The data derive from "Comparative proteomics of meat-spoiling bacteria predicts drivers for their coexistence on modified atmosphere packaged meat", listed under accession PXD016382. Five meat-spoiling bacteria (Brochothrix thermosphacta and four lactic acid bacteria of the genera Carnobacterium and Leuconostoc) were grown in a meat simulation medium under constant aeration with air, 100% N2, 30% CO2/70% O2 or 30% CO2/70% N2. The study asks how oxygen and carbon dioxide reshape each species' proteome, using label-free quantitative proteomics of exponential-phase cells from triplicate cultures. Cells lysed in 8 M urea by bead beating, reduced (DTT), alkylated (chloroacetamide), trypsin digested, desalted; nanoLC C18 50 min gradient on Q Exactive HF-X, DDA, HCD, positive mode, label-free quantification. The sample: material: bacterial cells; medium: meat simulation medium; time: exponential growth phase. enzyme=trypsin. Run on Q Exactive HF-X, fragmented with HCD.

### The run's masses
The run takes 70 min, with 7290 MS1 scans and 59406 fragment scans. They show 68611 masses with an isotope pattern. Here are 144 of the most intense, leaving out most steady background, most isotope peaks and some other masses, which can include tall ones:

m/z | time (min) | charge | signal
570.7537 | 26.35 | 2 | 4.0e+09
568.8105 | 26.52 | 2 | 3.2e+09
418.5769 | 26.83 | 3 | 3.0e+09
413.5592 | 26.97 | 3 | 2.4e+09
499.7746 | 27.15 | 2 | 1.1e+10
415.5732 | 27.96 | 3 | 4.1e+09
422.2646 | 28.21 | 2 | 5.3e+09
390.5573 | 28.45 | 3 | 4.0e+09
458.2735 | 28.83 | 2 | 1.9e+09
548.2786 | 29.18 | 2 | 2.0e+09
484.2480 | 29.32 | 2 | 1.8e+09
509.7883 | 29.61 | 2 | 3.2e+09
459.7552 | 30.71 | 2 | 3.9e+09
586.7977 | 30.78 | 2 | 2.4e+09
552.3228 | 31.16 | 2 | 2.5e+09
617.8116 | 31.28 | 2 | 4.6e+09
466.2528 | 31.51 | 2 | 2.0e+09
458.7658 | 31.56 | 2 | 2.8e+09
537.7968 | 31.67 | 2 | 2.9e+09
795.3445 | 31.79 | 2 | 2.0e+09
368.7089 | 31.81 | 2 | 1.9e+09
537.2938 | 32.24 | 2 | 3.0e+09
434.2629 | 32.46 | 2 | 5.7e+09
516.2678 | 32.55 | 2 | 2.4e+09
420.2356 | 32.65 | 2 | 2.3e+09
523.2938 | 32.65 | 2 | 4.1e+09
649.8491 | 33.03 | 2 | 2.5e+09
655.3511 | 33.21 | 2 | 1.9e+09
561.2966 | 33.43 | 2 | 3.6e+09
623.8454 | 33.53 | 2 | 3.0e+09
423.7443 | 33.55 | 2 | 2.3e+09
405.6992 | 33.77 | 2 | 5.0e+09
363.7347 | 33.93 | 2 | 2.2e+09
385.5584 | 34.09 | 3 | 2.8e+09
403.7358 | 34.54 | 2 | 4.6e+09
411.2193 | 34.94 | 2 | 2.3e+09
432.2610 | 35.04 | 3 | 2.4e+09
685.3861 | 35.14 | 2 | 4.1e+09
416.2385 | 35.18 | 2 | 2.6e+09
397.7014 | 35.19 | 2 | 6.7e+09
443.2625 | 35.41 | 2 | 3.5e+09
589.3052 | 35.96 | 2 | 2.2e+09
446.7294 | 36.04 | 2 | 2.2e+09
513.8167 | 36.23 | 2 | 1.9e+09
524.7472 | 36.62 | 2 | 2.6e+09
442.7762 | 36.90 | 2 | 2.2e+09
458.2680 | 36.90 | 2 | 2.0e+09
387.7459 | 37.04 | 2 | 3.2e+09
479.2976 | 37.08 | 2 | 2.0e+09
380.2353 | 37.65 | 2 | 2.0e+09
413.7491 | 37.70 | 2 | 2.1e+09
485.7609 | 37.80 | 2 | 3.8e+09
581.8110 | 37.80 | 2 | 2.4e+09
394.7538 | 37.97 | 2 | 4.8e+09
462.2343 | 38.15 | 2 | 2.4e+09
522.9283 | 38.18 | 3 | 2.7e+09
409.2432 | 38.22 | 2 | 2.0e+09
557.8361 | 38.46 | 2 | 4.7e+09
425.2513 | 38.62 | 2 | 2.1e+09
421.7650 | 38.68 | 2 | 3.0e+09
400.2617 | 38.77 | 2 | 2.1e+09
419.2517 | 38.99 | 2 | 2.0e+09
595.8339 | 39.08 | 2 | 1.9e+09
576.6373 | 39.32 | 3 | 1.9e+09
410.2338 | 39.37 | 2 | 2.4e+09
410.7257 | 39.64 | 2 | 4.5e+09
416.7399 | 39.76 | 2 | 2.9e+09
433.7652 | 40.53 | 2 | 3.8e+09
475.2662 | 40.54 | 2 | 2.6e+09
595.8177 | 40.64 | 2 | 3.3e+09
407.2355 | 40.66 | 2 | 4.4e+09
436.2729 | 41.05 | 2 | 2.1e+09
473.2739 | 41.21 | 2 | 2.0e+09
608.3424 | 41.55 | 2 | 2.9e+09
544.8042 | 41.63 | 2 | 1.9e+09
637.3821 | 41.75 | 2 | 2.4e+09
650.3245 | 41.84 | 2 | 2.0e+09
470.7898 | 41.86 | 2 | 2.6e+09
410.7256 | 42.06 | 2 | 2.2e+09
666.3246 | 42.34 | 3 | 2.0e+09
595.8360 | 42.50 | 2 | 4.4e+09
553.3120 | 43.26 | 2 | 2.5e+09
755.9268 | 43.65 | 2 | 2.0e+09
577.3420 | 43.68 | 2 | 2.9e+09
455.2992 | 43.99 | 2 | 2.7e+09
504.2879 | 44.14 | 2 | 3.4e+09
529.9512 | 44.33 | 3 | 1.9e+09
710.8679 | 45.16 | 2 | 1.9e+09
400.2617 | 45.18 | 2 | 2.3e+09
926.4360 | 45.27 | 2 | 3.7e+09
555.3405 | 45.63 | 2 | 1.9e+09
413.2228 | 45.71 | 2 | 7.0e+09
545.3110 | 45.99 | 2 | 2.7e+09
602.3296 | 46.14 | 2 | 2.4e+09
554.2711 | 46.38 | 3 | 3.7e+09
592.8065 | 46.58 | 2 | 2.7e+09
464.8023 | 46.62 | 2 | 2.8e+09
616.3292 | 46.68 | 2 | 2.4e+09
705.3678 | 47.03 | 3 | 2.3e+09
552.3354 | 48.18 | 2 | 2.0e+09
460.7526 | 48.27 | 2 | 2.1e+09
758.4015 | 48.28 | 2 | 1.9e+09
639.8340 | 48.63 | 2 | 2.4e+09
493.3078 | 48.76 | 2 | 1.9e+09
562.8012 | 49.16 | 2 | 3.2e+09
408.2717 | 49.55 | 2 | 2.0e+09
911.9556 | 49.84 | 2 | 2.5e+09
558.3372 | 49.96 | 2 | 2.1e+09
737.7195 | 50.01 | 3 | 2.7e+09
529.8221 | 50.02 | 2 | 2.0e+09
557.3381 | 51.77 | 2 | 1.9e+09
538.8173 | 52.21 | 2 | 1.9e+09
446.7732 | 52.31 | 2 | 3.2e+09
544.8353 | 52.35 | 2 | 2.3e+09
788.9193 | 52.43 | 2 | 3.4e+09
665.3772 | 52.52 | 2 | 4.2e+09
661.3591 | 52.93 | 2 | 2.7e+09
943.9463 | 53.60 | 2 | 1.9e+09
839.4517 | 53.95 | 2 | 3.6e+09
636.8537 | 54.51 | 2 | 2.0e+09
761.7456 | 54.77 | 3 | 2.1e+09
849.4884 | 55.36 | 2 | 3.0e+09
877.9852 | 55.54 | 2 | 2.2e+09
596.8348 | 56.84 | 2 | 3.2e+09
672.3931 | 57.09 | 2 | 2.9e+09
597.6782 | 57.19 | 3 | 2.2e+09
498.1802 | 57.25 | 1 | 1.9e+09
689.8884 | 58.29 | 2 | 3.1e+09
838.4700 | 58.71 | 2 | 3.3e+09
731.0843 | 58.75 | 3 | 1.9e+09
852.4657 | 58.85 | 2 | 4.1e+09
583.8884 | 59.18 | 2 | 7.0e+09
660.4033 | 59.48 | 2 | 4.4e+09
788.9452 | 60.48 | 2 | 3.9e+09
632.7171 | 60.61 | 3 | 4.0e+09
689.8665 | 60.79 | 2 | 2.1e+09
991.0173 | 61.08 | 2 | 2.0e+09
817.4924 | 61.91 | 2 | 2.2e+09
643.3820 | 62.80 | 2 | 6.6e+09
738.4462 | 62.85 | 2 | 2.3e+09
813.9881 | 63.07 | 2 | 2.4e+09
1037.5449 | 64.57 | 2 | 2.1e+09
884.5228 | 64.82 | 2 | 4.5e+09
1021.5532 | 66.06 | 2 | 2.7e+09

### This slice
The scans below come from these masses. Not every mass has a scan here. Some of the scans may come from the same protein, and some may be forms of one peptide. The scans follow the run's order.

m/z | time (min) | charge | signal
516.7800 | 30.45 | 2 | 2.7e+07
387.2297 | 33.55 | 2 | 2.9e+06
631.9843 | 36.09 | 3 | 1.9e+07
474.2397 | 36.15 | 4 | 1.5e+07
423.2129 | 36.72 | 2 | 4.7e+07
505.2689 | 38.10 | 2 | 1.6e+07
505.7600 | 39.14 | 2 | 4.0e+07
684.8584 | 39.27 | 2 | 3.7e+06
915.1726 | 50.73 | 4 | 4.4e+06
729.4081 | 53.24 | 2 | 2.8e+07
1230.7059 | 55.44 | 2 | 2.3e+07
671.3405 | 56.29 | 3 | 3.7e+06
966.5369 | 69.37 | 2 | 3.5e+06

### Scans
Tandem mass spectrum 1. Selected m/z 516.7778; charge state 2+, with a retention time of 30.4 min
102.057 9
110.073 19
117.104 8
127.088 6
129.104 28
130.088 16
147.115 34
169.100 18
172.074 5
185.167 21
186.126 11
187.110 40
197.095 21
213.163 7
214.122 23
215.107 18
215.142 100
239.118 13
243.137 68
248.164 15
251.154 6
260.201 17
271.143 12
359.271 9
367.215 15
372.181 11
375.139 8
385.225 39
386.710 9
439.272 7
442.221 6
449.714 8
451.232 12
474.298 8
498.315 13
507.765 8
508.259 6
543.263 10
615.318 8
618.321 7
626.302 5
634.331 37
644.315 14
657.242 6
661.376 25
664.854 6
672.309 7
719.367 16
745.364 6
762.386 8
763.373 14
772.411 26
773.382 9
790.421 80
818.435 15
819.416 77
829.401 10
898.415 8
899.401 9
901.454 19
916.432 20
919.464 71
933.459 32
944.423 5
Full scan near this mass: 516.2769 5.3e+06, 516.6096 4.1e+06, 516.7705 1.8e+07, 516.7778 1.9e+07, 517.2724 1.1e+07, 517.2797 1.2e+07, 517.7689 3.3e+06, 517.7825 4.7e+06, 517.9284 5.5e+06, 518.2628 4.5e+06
Proposed sequence: IEEYIHTK [confident]
From: DeoR/GlpR transcriptional regulator (iolR, A0A1D2KT05)
What each peak is:
y1 147.115
y2 248.164
y3 385.225
y4 498.315
y5 661.376
y6 790.421
y7 919.464
b2 243.137
b3 372.181
y1-H2O 129.104
y1-NH3 130.088
y3-H2O 367.215
y6-H2O 772.411
y6-H2O²⁺ 386.710
y7-H2O 901.454
y7-H2O²⁺ 451.232
a2 215.142
HT internal 239.118
IH internal 251.154
EYIH internal 543.263
Imm-E 102.057
Imm-H 110.073
Looks chimeric with: VNGQC(+57.02)DVLK, charge 2, m/z 516.77; its peaks: b2 214.122, y2 260.201, b3 271.143, y3 359.271, y4 474.298, y5 634.331, y7 819.416, y8 933.459

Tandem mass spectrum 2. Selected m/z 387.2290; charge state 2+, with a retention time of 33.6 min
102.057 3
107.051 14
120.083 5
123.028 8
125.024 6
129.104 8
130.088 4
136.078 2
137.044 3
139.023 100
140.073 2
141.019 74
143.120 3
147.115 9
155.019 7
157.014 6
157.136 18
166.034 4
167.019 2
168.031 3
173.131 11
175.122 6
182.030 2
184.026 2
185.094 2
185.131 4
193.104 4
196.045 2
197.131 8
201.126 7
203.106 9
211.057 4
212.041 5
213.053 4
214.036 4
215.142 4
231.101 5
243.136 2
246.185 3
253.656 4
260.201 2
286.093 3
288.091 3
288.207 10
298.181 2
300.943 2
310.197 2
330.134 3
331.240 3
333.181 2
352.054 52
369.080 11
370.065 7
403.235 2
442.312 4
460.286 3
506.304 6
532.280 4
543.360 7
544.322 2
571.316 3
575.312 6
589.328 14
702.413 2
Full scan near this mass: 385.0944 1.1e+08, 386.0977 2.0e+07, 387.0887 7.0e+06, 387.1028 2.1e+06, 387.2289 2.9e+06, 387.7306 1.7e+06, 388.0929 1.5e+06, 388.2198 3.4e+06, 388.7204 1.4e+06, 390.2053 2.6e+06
Proposed sequence: ALEEALK [fairly confident]
From: MarR family transcriptional regulator (BTBSAS_110052, A0A1D2KYV2)
What each peak is:
y1 147.115
y2 260.201
y3 331.240
y4 460.286
y5 589.328
y6 702.413
b2 185.131
y1-H2O 129.104
y1-NH3 130.088
y5-H2O 571.316
a2 157.136
Imm-E 102.057

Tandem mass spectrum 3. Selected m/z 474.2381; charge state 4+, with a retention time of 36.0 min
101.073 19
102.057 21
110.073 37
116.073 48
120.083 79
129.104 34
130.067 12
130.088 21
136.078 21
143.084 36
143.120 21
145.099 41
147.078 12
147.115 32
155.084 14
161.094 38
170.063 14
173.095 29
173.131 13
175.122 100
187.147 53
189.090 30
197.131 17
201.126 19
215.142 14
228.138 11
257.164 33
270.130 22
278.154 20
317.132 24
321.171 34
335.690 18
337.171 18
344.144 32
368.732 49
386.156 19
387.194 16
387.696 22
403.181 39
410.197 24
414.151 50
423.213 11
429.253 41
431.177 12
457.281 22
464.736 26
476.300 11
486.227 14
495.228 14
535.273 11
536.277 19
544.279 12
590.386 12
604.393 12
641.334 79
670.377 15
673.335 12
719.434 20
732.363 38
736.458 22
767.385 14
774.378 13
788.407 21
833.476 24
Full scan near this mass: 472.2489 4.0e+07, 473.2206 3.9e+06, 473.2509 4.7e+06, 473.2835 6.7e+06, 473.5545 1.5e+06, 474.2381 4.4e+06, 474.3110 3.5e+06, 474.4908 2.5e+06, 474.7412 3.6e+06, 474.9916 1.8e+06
Proposed sequence: STTADSHLGHVFPDGPQK [fairly confident]
From: Peptide methionine sulfoxide reductase MsrB (msrB, A0A1D2L049)
What each peak is:
y1 147.115
y4 429.253
y5 544.279
y6 641.334
y6²⁺ 321.171
y7 788.407
y14²⁺ 767.385
b2 189.090
y1-H2O 129.104
y1-NH3 130.088
y2-H2O 257.164
b10-H2O²⁺ 495.228
a2 161.094
Imm-Q 101.073
Imm-H 110.073
Imm-F 120.083

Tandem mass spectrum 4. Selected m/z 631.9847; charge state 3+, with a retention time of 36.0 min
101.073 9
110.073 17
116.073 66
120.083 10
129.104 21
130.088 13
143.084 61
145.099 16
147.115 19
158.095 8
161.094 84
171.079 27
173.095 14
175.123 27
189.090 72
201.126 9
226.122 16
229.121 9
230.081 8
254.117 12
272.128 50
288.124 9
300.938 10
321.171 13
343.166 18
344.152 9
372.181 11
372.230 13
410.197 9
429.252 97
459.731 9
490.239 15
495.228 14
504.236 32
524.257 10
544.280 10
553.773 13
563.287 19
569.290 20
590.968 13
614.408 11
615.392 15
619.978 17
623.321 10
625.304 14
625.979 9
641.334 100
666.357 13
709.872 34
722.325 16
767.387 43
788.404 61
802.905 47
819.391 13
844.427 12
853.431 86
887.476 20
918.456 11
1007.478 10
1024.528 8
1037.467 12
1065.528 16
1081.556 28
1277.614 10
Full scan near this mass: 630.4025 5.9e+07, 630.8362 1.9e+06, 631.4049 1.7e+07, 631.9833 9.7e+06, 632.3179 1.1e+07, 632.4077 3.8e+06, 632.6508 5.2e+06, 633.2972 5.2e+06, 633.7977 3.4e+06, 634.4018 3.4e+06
The same neutral mass as scan 3, in a different charge state and at about the same time. Recurring here: scan 3's b2, y1, y4, y5, y6, y6²⁺, y7 and y14²⁺.
Proposed sequence: STTADSHLGHVFPDGPQK [confident]
From: Peptide methionine sulfoxide reductase MsrB (msrB, A0A1D2L049)
What each peak is:
y1 147.115
y3 372.230
y4 429.252
y5 544.280
y6 641.334
y6²⁺ 321.171
y7 788.404
y8 887.476
y9 1024.528
y10 1081.556
y12²⁺ 666.357
y13²⁺ 709.872
y14²⁺ 767.387
y15²⁺ 802.905
y16²⁺ 853.431
y16³⁺ 569.290
b2 189.090
b10²⁺ 504.236
b11²⁺ 553.773
y1-H2O 129.104
y1-NH3 130.088
y6-H2O 623.321
y16-H2O²⁺ 844.427
b2-H2O 171.079
b3-H2O 272.128
b4-H2O 343.166
b10-H2O²⁺ 495.228
a2 161.094
parent-H2O³⁺ 625.979
TA-CO internal 145.099
TA internal 173.095
PQ internal 226.122
TAD internal 288.124
Imm-Q 101.073
Imm-H 110.073
Imm-F 120.083

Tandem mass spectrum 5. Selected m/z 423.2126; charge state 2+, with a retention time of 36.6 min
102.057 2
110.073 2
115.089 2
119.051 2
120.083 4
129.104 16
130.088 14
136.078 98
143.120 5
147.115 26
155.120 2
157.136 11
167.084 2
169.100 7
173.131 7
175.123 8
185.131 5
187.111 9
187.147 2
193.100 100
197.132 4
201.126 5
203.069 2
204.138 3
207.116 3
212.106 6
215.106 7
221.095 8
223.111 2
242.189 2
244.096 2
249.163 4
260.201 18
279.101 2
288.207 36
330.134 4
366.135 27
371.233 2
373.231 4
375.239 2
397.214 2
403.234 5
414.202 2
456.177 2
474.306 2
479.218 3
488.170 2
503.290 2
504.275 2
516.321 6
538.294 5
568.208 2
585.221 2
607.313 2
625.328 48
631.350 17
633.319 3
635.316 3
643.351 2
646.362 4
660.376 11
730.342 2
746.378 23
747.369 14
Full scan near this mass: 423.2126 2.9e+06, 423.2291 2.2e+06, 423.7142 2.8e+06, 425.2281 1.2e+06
Proposed sequence: GYSDYIK [fairly confident]
From: Peptide methionine sulfoxide reductase MsrB (msrB, A0A1D2L049)
What each peak is:
y1 147.115
y2 260.201
y4 538.294
y5 625.328
b2 221.095
y1-H2O 129.104
y1-NH3 130.088
y2-H2O 242.189
y5-H2O 607.313
b5-H2O 568.208
a2 193.100
parent-H2O²⁺ 414.202
SD internal 203.069
DY internal 279.101
YSD internal 366.135
SDYI internal 479.218
Imm-Y 136.078
Looks chimeric with: VDDIDIR, charge 2, m/z 423.23; its peaks: y1 175.123, b2 215.106, y2 288.207, b3 330.134, y3 403.234, y4 516.321, y5 631.350, y6 746.378

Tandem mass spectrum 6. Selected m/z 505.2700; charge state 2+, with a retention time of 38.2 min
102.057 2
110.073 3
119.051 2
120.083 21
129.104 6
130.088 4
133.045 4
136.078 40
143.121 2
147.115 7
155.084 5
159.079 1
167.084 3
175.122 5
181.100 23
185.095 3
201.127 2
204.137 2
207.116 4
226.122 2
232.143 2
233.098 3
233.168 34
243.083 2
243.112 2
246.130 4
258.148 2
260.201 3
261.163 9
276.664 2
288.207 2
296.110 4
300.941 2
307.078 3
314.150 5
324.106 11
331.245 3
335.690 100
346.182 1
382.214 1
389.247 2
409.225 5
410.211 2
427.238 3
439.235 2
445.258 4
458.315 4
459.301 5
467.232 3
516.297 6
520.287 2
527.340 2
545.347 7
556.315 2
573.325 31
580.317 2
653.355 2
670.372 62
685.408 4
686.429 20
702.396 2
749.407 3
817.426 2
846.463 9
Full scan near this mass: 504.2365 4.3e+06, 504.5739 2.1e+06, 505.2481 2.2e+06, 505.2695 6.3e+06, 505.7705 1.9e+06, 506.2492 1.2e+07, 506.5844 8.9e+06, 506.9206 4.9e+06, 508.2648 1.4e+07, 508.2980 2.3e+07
Proposed sequence: YC(+57.02)INGAALK [confident]
From: Peptide methionine sulfoxide reductase MsrB (msrB, A0A1D2L049)
What each peak is:
y1 147.115
y2 260.201
y5 459.301
y7 686.429
y8 846.463
b2 324.106
y1-H2O 129.104
y1-NH3 130.088
y6-NH3 556.315
a2 296.110
NGA internal 243.112
NGAA internal 314.150
Imm-C(cam) 133.045
Imm-Y 136.078
Looks chimeric with: LSHEIC(+57.02)EQMLEK, charge 3, m/z 506.25; its peaks: b2 201.127, y3 389.247, b4 467.232, y4 520.287, b5 580.317

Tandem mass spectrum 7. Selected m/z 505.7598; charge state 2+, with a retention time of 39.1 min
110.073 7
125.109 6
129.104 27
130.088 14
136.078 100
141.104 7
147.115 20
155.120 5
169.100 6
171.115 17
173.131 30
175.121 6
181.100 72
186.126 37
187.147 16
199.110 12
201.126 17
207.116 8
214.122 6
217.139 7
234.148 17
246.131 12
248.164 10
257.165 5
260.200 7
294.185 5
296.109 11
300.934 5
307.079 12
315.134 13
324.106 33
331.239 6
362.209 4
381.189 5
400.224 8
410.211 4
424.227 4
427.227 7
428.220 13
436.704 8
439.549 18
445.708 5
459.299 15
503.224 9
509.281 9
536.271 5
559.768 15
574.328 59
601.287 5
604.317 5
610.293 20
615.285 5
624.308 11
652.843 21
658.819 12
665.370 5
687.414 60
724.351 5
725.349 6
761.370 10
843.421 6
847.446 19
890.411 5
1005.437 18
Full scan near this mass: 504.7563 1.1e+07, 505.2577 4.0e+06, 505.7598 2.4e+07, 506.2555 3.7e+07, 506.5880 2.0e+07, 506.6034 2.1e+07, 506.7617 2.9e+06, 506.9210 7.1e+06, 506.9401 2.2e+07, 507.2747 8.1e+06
Against scan 6, the neutral mass is about 0.98 Da heavier. Shared peaks include that scan's b2, y1, y2 and y5. Shifted by that mass: that scan's y7 to 687.414, y8 to 847.446.
Proposed sequence: YC(+57.02)IN(+0.98)GAALK [confident]
From: Peptide methionine sulfoxide reductase MsrB (msrB, A0A1D2L049)
What each peak is:
y1 147.115
y2 260.200
y3 331.239
y5 459.299
y6 574.328
y7 687.414
y8 847.446
y8²⁺ 424.227
b2 324.106
y1-H2O 129.104
y1-NH3 130.088
a2 296.109
N(+0.98)GAA internal 315.134
Imm-Y 136.078

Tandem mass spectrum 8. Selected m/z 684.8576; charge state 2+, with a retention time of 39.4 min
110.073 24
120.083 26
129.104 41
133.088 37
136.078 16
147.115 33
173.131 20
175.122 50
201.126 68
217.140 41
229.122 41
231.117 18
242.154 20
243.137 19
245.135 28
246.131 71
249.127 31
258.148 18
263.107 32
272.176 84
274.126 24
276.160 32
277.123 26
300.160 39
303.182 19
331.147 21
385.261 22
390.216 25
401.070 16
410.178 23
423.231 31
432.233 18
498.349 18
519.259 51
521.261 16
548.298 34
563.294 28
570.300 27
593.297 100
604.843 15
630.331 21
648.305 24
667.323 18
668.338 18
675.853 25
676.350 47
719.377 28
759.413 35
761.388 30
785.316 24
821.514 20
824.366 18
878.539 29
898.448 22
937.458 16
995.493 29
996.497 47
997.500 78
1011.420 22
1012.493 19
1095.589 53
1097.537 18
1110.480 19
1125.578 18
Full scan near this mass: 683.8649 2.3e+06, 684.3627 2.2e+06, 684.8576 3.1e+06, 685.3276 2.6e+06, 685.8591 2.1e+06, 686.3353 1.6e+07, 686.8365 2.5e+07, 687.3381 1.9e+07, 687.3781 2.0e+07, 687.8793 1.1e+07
Proposed sequence: C(+57.02)LGC(+57.02)GHSVLIPR [confident]
From: DUF951 domain-containing protein (BTBSAS_60085, A0A291BXQ3)
What each peak is:
y1 175.122
y2 272.176
y3 385.261
y4 498.349
y7 821.514
y8 878.539
y10 1095.589
y10²⁺ 548.298
y11²⁺ 604.843
b2 274.126
b3 331.147
b10 1097.537
a2 246.131
parent-H2O²⁺ 675.853
parent-NH3²⁺ 676.350
Imm-H 110.073
Looks chimeric with: MILNHLTDEQR, charge 2, m/z 685.36; its peaks: b2 245.135, y2 303.182, y5 648.305, y6 761.388, y7 898.448, y8 1012.493, y9 1125.578

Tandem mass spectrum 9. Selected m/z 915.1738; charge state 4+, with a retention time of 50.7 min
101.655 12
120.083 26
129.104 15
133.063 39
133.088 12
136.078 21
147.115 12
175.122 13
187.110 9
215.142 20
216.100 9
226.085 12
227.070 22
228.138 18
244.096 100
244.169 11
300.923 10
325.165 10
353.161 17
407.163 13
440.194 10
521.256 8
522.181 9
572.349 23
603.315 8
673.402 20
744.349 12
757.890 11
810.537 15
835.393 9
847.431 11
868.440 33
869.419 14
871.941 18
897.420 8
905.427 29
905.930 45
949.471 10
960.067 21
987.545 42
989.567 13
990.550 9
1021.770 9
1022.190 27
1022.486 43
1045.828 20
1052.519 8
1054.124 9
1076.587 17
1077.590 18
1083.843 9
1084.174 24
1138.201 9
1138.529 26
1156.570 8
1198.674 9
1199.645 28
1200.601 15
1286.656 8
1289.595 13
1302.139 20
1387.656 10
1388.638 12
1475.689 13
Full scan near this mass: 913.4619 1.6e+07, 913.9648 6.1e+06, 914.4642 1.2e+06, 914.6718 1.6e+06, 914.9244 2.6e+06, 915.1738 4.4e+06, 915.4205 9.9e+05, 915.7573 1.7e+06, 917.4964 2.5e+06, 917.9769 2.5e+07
Proposed sequence: DQYDAGC(+57.02)GWPSFTKPINQTEVAEHTDDTLGM(+15.99)R at M+2 [tentative]; else DQYDAGC(+57.02)GWPSFTKPIN(+0.98)QTEVAEHTDDTLGM(+15.99)R at M+1 [doubtful]
From: Peptide methionine sulfoxide reductase MsrB (msrB, A0A1D2L049), if the peptide is right
What each peak is (first sequence):
y1 175.122
y23²⁺ 1302.139
y23³⁺ 868.440
y25³⁺ 949.471
y29³⁺ 1083.843
y30³⁺ 1138.201
b2 244.096
b3 407.163
b4 522.181
b27³⁺ 1021.770
b2-H2O 226.085
b2-NH3 227.070
b23-NH3²⁺ 1289.595
a2 216.100
Imm-F 120.083
Imm-Y 136.078
y29³⁺+i 1084.174
y30³⁺+i 1138.529

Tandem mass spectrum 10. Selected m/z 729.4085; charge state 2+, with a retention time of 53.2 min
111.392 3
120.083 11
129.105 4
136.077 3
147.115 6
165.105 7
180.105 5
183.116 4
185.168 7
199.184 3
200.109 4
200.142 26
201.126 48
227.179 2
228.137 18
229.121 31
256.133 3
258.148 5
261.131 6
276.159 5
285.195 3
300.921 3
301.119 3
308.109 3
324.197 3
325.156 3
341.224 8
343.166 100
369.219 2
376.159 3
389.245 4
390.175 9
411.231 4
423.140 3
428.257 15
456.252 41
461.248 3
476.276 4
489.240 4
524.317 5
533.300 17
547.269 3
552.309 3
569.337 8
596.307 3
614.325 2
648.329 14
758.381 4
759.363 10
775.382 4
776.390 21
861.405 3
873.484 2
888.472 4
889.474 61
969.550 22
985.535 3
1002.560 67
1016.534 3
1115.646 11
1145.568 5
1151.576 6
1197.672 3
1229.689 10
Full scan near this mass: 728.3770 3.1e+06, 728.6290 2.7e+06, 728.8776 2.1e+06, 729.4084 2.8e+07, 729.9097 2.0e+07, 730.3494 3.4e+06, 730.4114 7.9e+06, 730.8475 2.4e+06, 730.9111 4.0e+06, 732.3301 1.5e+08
Proposed sequence: DINIILQDGSIEK [confident]
From: DeoR/GlpR transcriptional regulator (iolR, A0A1D2KT05)
What each peak is:
y1 147.115
y2 276.159
y3 389.245
y4 476.276
y5 533.300
y6 648.329
y7 776.390
y8 889.474
y9 1002.560
y10 1115.646
y11 1229.689
b2 229.121
b3 343.166
b4 456.252
b5 569.337
y1-H2O 129.105
y2-H2O 258.148
y7-H2O 758.381
y7-NH3 759.363
y9-NH3 985.535
b3-H2O 325.156
b5-NH3 552.309
a2 201.126
a4 428.257
II-CO internal 199.184
IN-CO internal 200.142
II internal 227.179
IN internal 228.137
QDG internal 301.119
INI internal 341.224
Looks chimeric with: AGAIEQLEVWGER, charge 2, m/z 729.38; its peaks: y4 547.269, y6 775.382, y7 888.472, y8 1016.534, y9 1145.568

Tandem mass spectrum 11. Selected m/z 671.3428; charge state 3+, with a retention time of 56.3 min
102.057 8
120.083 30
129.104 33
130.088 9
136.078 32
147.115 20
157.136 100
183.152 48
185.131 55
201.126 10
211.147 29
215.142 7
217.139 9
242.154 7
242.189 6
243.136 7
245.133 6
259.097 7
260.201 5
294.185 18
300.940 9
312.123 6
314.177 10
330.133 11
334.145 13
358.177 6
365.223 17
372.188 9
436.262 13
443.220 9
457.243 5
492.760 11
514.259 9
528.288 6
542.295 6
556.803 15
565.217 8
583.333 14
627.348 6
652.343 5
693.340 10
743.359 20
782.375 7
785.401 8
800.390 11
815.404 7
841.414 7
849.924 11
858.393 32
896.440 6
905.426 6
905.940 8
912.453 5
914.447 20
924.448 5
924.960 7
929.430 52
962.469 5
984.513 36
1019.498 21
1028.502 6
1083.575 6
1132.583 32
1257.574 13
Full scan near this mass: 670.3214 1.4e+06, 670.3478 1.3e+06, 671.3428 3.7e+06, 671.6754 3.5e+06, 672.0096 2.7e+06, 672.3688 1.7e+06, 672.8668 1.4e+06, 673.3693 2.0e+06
Proposed sequence: ALEEALKNDVADC(+57.02)FAAFK [confident]
From: MarR family transcriptional regulator (BTBSAS_110052, A0A1D2KYV2)
What each peak is:
y1 147.115
y2 294.185
y3 365.223
y4 436.262
y5 583.333
y6 743.359
y6²⁺ 372.188
y7 858.393
y8 929.430
y9 1028.502
y11 1257.574
y12²⁺ 693.340
y14²⁺ 785.401
y15²⁺ 849.924
y16²⁺ 914.447
b2 185.131
b3 314.177
b4 443.220
b5 514.259
b6 627.348
b9 984.513
b9²⁺ 492.760
b10 1083.575
b10²⁺ 542.295
y1-H2O 129.104
y1-NH3 130.088
y15-NH3²⁺ 841.414
y16-NH3²⁺ 905.940
y17-NH3²⁺ 962.469
b17-H2O²⁺ 924.448
a2 157.136
LE-CO internal 215.142
LK internal 242.189
LE internal 243.136
EE internal 259.097
EEA-H2O internal 312.123
EEA internal 330.133
KND internal 358.177
Imm-E 102.057
Imm-F 120.083

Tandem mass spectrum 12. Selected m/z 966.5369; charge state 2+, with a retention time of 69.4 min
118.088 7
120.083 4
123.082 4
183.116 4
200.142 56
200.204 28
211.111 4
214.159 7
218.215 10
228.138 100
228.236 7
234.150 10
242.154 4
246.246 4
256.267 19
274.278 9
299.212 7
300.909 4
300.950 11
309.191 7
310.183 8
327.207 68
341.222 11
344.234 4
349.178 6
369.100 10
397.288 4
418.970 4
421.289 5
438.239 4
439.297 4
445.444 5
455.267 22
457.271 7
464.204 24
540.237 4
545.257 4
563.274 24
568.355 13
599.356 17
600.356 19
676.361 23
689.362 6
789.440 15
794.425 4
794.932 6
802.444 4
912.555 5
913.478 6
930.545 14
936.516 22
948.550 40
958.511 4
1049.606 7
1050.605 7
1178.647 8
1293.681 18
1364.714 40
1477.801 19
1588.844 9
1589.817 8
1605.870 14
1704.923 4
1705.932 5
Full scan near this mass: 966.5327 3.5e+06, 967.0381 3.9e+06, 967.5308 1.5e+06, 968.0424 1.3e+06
Proposed sequence: NLVQIADEIFLLVDDSK [confident]
From: DeoR/GlpR transcriptional regulator (iolR, A0A1D2KT05)
What each peak is:
y2 234.150
y3 349.178
y4 464.204
y5 563.274
y6 676.361
y7 789.440
y8 936.516
y9 1049.606
y10 1178.647
y11 1293.681
y12 1364.714
y13 1477.801
y14 1605.870
y15 1704.923
b2 228.138
b3 327.207
b4 455.267
b5 568.355
y5-H2O 545.257
y14-NH3 1588.844
y14-H2O²⁺ 794.425
b2-NH3 211.111
b3-NH3 310.183
b4-NH3 438.239
a2 200.142
a3 299.212
QI-CO internal 214.159
QI internal 242.154
LVQ internal 341.222
Imm-F 120.083
y14-H2O²⁺+i 794.932
y9+i 1050.605
y15+i 1705.932

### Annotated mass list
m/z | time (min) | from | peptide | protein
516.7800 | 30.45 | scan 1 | IEEYIHTK | iolR
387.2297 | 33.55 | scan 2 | ALEEALK | MarR family transcriptional regulator (A0A1D2KYV2)
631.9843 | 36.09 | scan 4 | STTADSHLGHVFPDGPQK | msrB
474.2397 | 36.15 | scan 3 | STTADSHLGHVFPDGPQK | msrB
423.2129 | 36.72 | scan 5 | GYSDYIK | msrB
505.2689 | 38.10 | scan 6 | YC(+57.02)INGAALK | msrB
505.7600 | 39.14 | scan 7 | YC(+57.02)IN(+0.98)GAALK | msrB
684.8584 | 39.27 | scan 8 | C(+57.02)LGC(+57.02)GHSVLIPR | DUF951 domain-containing protein (A0A291BXQ3)
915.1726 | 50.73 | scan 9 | DQYDAGC(+57.02)GWPSFTKPINQTEVAEHTDDTLGM(+15.99)R at M+2 (only a guess) | msrB, if the peptide is right
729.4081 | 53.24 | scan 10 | DINIILQDGSIEK | iolR
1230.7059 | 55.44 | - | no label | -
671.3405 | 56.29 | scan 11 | ALEEALKNDVADC(+57.02)FAAFK | MarR family transcriptional regulator (A0A1D2KYV2)
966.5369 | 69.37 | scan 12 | NLVQIADEIFLLVDDSK | iolR

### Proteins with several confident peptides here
- Scans 1, 10 and 12: 3 peptides of DeoR/GlpR transcriptional regulator (iolR, A0A1D2KT05). These scans cover residues 9-16, 38-50 and 193-209 of its 252 residues.
- Scans 2 and 11: 2 peptides of MarR family transcriptional regulator (BTBSAS_110052, A0A1D2KYV2). These scans cover residues 99-116 of its 144 residues.
- Scans 3, 4, 5, 6 and 7: 3 peptides of Peptide methionine sulfoxide reductase MsrB (msrB, A0A1D2L049). These scans cover residues 94-111, 117-125 and 136-142 of its 145 residues. Scan 9 may belong here too.